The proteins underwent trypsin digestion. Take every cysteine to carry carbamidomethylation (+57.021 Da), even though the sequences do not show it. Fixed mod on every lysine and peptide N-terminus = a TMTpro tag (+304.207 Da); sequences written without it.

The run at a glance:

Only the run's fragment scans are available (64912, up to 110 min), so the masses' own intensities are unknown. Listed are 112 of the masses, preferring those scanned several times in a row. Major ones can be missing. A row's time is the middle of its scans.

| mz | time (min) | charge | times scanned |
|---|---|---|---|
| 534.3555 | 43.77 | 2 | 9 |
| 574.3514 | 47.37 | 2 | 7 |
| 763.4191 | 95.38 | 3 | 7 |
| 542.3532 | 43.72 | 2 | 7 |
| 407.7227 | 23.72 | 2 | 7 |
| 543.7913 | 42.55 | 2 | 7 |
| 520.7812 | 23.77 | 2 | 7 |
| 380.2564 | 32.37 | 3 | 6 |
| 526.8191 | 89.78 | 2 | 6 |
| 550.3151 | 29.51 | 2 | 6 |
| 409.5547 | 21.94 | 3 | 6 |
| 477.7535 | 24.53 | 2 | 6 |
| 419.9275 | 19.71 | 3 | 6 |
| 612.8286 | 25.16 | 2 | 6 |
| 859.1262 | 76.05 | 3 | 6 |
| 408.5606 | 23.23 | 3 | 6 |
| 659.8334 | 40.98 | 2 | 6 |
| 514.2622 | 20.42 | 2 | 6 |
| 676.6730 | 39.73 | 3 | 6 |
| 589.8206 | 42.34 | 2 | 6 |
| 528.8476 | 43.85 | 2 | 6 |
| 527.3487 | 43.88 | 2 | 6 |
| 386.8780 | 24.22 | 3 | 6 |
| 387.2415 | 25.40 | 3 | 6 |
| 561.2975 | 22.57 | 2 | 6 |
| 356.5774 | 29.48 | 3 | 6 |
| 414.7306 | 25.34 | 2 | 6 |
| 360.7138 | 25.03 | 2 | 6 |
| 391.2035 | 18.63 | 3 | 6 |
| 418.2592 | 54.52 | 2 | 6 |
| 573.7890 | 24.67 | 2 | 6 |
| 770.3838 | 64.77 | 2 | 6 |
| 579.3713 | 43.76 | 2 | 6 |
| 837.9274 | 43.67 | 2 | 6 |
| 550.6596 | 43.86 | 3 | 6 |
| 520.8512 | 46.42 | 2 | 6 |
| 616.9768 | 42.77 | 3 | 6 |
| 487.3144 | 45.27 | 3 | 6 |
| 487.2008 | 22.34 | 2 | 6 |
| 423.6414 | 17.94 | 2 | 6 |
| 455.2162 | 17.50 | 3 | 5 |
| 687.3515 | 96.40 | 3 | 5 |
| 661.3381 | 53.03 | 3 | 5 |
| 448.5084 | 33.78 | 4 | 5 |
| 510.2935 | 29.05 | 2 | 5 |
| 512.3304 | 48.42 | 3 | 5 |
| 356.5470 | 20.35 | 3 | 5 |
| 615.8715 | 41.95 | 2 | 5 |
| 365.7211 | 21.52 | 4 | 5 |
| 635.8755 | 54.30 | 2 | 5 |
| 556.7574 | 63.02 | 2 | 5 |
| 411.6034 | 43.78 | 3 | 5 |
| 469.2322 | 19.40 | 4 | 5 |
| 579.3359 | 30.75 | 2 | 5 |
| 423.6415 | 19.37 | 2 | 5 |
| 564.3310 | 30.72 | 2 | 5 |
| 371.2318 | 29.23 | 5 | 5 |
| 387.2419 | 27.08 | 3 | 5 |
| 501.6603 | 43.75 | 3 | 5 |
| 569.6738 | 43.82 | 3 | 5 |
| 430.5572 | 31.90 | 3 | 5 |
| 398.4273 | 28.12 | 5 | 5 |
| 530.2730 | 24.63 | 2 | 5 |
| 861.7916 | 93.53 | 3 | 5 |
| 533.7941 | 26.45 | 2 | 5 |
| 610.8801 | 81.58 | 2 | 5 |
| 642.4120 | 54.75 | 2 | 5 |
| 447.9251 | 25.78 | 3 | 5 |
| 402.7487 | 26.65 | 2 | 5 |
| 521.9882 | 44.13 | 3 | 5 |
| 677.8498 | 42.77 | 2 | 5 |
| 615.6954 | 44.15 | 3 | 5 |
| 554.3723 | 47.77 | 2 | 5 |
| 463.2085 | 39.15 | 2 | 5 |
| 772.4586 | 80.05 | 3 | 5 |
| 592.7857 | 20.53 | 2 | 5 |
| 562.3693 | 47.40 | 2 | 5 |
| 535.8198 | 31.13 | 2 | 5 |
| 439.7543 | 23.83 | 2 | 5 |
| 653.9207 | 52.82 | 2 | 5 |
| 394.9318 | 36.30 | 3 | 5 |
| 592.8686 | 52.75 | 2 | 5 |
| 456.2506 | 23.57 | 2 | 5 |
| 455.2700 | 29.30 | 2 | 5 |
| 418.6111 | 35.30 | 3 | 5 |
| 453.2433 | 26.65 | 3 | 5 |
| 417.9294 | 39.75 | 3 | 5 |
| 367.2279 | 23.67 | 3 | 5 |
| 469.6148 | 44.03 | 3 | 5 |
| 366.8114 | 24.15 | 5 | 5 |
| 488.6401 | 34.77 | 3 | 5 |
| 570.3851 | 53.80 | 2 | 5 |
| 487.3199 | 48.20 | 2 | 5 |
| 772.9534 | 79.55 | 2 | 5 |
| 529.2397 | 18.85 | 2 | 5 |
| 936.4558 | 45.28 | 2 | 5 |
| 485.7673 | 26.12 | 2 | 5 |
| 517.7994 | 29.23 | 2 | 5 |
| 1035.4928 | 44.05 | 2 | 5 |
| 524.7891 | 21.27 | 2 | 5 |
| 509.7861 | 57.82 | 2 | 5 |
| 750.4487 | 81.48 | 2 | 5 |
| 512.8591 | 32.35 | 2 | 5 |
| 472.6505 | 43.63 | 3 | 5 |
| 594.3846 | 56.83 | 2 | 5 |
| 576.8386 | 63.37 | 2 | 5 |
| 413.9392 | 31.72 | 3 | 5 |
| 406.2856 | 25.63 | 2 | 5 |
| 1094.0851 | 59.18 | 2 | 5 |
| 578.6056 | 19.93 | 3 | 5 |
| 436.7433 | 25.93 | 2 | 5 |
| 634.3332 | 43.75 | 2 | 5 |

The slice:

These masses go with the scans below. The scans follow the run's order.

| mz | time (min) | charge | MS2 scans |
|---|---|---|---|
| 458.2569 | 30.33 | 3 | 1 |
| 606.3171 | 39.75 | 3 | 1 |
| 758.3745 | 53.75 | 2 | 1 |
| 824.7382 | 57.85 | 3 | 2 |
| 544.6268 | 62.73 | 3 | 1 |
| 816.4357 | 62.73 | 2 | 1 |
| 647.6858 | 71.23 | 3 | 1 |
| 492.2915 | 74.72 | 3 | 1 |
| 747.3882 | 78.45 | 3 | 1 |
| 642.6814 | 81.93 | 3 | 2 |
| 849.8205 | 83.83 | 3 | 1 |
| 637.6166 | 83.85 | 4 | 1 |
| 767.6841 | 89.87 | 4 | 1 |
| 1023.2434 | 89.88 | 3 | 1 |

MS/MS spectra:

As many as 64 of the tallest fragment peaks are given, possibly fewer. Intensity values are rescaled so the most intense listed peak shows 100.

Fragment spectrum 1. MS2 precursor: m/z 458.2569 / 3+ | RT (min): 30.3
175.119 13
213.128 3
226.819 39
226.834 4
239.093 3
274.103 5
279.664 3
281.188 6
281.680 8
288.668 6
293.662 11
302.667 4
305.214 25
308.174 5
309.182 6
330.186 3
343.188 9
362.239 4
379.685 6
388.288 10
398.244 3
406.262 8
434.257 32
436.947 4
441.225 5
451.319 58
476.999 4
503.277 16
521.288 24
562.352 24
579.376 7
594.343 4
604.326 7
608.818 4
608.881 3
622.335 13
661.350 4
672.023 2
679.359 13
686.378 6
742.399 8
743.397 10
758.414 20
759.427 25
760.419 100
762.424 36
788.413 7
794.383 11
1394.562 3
Potential peptides:
- ESTGDQK [99%]
Explained peaks:
y1 451.319
b1 434.257
cleaved tag 305.214
b2 521.288
y2-NH3 562.352
b2-H2O 503.277
b4 679.359
b3 622.335
b5 794.383
y2-NH3²⁺ 281.680
a1 406.262
b3-H2O 604.326
y2 579.376
TGD internal 274.103
b4-H2O 661.350
a3 594.343

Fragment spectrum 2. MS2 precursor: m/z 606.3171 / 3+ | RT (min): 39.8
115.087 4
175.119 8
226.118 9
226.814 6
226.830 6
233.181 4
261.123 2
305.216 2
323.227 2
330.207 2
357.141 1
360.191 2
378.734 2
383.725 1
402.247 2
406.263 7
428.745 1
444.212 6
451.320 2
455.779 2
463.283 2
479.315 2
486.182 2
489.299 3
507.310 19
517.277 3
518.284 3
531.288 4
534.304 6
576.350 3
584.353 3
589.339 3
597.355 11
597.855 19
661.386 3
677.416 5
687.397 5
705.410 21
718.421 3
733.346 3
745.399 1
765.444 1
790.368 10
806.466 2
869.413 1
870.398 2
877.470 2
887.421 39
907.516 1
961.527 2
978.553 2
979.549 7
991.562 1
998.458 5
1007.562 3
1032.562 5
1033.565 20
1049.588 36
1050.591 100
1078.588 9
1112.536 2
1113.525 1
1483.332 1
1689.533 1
Potential peptides:
- TTPTPQPGSDEINR [99%]
Explained peaks:
y8 887.421
b4 705.410
b2 507.310
y7 790.368
y1 175.119
b1 406.263
y8²⁺ 444.212
a4 677.416
b4-H2O 687.397
y9-NH3 998.458
y4 531.288
b2-H2O 489.299
y6 733.346
y10 1112.536
y3 402.247
cleaved tag 305.216
y8-NH3 870.398
a2 479.315
PGSDE internal 486.182
PGSD internal 357.141
y8-H2O 869.413

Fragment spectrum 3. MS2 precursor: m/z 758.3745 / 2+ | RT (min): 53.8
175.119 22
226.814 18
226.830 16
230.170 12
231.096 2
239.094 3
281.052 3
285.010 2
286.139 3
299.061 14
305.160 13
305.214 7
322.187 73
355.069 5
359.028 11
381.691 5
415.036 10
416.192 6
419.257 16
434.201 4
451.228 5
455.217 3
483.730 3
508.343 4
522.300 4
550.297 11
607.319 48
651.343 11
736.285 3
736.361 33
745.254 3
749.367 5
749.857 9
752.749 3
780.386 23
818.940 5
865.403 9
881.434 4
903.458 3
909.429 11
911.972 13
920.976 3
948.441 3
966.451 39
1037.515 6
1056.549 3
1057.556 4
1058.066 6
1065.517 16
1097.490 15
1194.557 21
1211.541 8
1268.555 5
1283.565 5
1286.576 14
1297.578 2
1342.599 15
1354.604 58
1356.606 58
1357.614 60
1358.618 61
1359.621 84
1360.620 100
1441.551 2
Potential peptides:
- NMTEEGVEFR [99%]
Explained peaks:
y2 322.187
y5 607.319
b6 966.451
y6 736.361
b4 780.386
y1 175.119
b8 1194.557
b7 1065.517
b1 419.257
y9 1097.490
y2-NH3 305.160
b5 909.429
b2 550.297
b3 651.343
y7 865.403
precursor-NH3²⁺ 749.857
cleaved tag 305.214
y3 451.228
precursor-H2O²⁺ 749.367
y3-NH3 434.201
a5 881.434
a2 522.300
y8²⁺ 483.730
EGV internal 286.139
b6-H2O 948.441

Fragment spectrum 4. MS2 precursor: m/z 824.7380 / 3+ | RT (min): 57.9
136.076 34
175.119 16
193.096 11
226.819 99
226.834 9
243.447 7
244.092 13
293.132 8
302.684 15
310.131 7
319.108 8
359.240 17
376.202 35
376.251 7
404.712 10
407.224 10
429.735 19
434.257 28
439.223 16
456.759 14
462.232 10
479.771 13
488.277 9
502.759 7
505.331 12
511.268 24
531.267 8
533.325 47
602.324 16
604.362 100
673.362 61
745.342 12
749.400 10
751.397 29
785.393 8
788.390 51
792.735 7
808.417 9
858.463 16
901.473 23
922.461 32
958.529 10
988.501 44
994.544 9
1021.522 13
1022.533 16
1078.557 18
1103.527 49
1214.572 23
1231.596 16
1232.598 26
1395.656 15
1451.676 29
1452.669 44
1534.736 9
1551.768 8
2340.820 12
Potential peptides:
- EVAM[+15.9949]GNVGYQDSLDANEAIR [99%]
Explained peaks:
b3 604.362
y6 673.362
y7 788.390
y10 1103.527
b2 533.325
y13 13C 1452.669
y9 988.501
imm. Y 136.076
b6 922.461
b4 751.397
y13 1451.676
b1 434.257
y8 901.473
y11-NH3 1214.572
b8 1078.557
y3 359.240
y11 1231.596
y1 175.119
y5 602.324
b7 13C 1022.533
b6-CH4SO 858.463
QD internal 244.092
b7 1021.522
a2 505.331
y4 488.277
b5 808.417
M[+15.9949]GN internal 319.108

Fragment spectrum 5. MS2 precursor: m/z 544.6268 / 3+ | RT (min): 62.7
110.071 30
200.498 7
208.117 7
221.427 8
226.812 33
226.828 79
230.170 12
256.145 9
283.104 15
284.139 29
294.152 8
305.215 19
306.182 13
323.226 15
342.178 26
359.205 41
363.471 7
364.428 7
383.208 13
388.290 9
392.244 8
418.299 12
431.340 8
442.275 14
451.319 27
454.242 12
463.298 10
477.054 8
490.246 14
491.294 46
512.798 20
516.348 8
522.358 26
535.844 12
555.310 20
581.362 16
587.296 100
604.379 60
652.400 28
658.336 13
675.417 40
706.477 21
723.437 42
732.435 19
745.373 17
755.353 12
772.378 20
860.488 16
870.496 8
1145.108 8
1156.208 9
Potential peptides:
- WLAGQNAPMPSR [99%]
Explained peaks:
y5 587.296
b2 604.379
b1 491.294
y3 359.205
b3 675.417
y3-NH3 342.178
y7 772.378
cleaved tag 305.215
b4 732.435
b5 860.488
y4 490.246
y6 658.336
y7-NH3 755.353
a1 463.298
y5²⁺ 294.152

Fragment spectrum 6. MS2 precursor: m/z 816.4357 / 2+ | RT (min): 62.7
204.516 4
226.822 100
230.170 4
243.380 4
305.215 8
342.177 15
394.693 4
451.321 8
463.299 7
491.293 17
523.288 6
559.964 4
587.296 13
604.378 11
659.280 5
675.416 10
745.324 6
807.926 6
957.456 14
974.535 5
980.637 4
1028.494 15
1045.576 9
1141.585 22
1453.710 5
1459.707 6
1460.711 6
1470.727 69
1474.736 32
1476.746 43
The same neutral mass as scan 5, in a different charge state and at about the same time. Shared peaks include scan 5's b1, b2, b3 and y5.
Potential peptides:
- WLAGQNAPMPSR [90%]
Explained peaks:
y11 1141.585
b1 491.293
y10 1028.494
y3-NH3 342.177
y9 957.456
y5 587.296
b2 604.378
b3 675.416
b7 1045.576
cleaved tag 305.215
a1 463.299
precursor-NH3²⁺ 807.926
b6 974.535

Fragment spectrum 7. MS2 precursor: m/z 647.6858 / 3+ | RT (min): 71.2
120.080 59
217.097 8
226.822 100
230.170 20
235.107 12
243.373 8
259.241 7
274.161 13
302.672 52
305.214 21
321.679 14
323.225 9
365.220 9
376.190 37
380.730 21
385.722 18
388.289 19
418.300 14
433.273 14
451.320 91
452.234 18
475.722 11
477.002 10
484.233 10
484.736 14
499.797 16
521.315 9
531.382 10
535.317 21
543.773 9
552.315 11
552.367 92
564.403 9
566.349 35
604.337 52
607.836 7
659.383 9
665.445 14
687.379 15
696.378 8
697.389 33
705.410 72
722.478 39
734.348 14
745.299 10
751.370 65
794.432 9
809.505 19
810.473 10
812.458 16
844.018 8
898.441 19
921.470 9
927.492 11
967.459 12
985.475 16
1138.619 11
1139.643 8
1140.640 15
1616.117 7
Potential peptides:
- QNGM[+15.9949]FSFSGLTK [99%]
Explained peaks:
y2 552.367
y1 451.320
b4 751.370
imm. F 120.080
b3 604.337
y4 722.478
cleaved tag 305.214
b5 898.441
y5 809.505
b6 985.475
b4-CH4SO 687.379
b1 433.273
b4-NH3 734.348
y3 665.445
b6-H2O 967.459
b6-CH4SO 921.470

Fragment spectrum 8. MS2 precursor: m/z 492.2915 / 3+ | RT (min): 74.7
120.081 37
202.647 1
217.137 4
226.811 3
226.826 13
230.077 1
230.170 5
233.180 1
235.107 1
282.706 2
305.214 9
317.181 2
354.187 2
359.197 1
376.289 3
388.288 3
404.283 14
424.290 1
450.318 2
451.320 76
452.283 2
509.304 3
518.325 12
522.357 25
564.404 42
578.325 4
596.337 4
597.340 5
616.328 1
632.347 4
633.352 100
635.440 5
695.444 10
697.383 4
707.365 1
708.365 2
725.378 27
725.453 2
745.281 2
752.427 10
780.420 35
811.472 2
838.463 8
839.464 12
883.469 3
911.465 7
Potential peptides:
- VNDFMLK [99%]
Explained peaks:
b3 633.352
y1 451.320
y2 564.404
imm. F 120.081
b4 780.420
b1 404.283
b2 518.325
a4 752.427
y3 695.444
cleaved tag 305.214
b5 911.465
a1 376.289
a5 883.469
y2²⁺ 282.706
ND internal 230.077
b3-NH3 616.328

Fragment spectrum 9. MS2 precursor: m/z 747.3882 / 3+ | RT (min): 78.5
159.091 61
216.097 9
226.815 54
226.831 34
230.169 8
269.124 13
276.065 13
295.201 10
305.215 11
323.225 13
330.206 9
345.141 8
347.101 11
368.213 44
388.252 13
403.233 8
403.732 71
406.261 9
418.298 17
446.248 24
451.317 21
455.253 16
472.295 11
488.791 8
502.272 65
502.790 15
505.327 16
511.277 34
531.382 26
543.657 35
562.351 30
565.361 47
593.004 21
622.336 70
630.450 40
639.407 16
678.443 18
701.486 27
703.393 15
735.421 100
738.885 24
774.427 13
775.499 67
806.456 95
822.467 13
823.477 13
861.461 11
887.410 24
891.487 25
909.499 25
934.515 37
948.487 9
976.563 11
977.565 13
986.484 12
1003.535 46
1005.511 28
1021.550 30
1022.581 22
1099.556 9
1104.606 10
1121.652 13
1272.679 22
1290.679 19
Potential peptides:
- IIVACDAGMGSSAMGAGVLR [90%]
Explained peaks:
b3 630.450
y11 1005.511
b4 701.486
b2 531.382
b1 418.298
y7 703.393
y8 774.427
cleaved tag 305.215
y9 861.461
b8 1104.606
y10 948.487

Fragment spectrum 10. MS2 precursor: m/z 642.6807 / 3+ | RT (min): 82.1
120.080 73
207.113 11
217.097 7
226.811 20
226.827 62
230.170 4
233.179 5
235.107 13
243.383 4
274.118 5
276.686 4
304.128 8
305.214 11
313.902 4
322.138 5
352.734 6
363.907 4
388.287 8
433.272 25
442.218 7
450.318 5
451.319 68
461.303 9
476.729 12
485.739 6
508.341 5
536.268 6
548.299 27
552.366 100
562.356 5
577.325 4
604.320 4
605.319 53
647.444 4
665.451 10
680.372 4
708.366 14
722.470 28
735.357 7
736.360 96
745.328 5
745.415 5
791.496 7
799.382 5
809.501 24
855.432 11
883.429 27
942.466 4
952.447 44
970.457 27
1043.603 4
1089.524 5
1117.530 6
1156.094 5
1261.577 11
Against scan 7, this peptide measures about 15.02 Da lighter. Shared peaks include that scan's b1, y1, y2, y3, y4 and y5. Moved by the same mass: scan 7's b4 to 736.360, b5 to 883.429, b6 to 970.457.
Potential peptides:
- QN[+0.9840]GMFSFSGLTK [99%]
Explained peaks:
y2 552.366
b4 736.360
imm. F 120.080
y1 451.319
b3 605.319
b6-H2O 952.447
y4 722.470
b2 548.299
b5 883.429
b6 970.457
b1 433.272
y5 809.501
a4 708.366
FS internal 235.107
cleaved tag 305.214
a5 855.432
FS-CO internal 207.113
b9 1261.577
y3 665.451
SFS-H2O internal 304.128
FS-H2O internal 217.097
y5-H2O 791.496
y4-H2O²⁺ 352.734
b7 1117.530
SFS internal 322.138
y2²⁺ 276.686
a6 942.466
y7 1043.603
y3-H2O 647.444
a3 577.325

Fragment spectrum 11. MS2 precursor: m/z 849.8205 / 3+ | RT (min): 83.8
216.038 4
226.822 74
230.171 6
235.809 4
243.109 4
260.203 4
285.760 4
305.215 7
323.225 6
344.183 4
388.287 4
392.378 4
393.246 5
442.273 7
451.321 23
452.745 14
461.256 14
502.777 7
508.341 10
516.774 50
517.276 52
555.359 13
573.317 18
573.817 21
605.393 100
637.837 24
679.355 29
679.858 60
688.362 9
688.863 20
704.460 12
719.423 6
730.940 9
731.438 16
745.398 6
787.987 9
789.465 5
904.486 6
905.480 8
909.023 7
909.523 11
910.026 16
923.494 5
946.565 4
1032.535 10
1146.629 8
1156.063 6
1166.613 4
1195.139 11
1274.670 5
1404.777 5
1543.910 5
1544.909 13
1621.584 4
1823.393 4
Potential peptides:
- HIYADQIETLLNQVPGK [99%]
Explained peaks:
y3 605.393
b9-NH3²⁺ 679.858
b6²⁺ 13C 517.276
b6²⁺ 516.774
b9-H2O²⁺ 679.355
b8²⁺ 637.837
y1 451.321
b7²⁺ 13C 573.817
b7²⁺ 573.317
b5²⁺ 452.745
b2 555.359
y4 704.460
y2 508.341
b6 1032.535
b9²⁺ 688.362
b1 442.273
cleaved tag 305.215
b5 904.486
b4 789.465
b8 1274.670
y6 946.565
NQ internal 243.109
IET internal 344.183

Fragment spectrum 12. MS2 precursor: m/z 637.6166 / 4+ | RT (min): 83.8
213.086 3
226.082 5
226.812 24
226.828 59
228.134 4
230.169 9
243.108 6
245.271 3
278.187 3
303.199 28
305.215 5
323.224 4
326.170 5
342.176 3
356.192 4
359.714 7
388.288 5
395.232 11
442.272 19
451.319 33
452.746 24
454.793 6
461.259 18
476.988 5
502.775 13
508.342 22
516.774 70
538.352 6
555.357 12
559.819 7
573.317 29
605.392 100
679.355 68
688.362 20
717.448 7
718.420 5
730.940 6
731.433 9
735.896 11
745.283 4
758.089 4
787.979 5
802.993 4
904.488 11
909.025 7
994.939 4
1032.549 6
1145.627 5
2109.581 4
The same neutral mass as scan 11, in a different charge state and at about the same time. The peaks in common include scan 11's b5²⁺, b6, b6²⁺, b7²⁺, b9²⁺, y1, y2 and y3.
Potential peptides:
- HIYADQIETLLNQVPGK [99%]
Explained peaks:
y3 605.392
b6²⁺ 516.774
b9-H2O²⁺ 679.355
y1 451.319
b7²⁺ 573.317
y3²⁺ 303.199
b5²⁺ 452.746
y2 508.342
b9²⁺ 688.362
b1 442.272
b2 555.357
b10-H2O²⁺ 735.896
b5 904.488
b4²⁺ 395.232
b3²⁺ 359.714
b6 1032.549
NQ internal 243.108
cleaved tag 305.215
b3 718.420
b7 1145.627
LNQ internal 356.192
LN internal 228.134
NQV internal 342.176

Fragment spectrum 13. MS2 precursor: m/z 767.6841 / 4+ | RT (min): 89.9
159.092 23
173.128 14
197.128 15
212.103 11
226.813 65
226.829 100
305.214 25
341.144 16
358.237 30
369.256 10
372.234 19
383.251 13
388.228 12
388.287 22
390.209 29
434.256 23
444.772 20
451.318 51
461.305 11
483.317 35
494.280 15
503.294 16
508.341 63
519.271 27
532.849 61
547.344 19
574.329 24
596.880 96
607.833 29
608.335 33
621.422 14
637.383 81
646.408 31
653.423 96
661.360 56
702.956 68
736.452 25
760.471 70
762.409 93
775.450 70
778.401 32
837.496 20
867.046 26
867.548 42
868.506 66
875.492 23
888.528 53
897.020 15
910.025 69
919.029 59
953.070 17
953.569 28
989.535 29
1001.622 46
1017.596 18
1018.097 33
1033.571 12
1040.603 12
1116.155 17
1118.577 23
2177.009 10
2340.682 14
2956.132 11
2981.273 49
Potential peptides:
- DKIVQLVDTDTIENLTSALSQR [99%]
Explained peaks:
b5²⁺ 596.880
b6²⁺ 653.423
y7 762.409
b8²⁺ 760.471
b11-H2O²⁺ 910.025
b7²⁺ 702.956
b10²⁺ 868.506
b4²⁺ 532.849
b11²⁺ 919.029
y6 661.360
b3²⁺ 483.317
y9 989.535
y3 390.209
cleaved tag 305.214
y5 574.329
y8 875.492
y10 1118.577
y4 503.294

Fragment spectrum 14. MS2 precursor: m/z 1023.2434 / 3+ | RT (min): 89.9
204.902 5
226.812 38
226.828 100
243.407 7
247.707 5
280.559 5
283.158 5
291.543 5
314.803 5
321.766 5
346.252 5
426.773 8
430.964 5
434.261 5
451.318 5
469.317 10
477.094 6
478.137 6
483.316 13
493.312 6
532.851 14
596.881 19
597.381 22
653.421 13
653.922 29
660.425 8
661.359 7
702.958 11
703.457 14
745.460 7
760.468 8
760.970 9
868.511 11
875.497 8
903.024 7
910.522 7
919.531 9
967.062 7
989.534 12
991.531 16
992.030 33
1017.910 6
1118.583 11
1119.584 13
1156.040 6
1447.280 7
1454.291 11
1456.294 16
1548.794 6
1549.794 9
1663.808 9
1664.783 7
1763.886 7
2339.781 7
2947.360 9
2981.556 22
The same neutral mass as scan 13, at another charge and at about the same time. Shared peaks include that scan's b6²⁺, b7²⁺, b8²⁺, b10²⁺, y6, y8, y9 and y10.
Potential peptides:
- DKIVQLVDTDTIENLTSALSQR [99%]
Explained peaks:
b5²⁺ 13C 597.381
b5²⁺ 596.881
b7²⁺ 13C 703.457
b4²⁺ 532.851
y10 13C 1119.584
b6²⁺ 653.421
b3²⁺ 483.316
y9 989.534
y10 1118.583
b7²⁺ 702.958
b10²⁺ 868.511
y14 13C 1549.794
b8²⁺ 13C 760.970
y15 1663.808
b8²⁺ 760.468
b2²⁺ 426.773
y8 875.497
b11-NH3²⁺ 910.522
b12-NH3²⁺ 967.062
b21²⁺ 1447.280
y6 661.359
y14 1548.794

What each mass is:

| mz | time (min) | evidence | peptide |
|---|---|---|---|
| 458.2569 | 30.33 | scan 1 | ESTGDQK |
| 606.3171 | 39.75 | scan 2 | TTPTPQPGSDEINR |
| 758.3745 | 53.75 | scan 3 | NMTEEGVEFR |
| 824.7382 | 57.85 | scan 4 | EVAM[+15.9949]GNVGYQDSLDANEAIR |
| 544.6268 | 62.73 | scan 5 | WLAGQNAPMPSR |
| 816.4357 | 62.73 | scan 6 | WLAGQNAPMPSR |
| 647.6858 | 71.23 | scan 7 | QNGM[+15.9949]FSFSGLTK |
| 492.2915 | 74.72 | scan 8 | VNDFMLK |
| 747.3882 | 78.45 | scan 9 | IIVACDAGMGSSAMGAGVLR |
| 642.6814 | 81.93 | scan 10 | QN[+0.9840]GMFSFSGLTK |
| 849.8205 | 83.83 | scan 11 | HIYADQIETLLNQVPGK |
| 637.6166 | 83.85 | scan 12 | HIYADQIETLLNQVPGK |
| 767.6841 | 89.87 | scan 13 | DKIVQLVDTDTIENLTSALSQR |
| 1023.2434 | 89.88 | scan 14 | DKIVQLVDTDTIENLTSALSQR |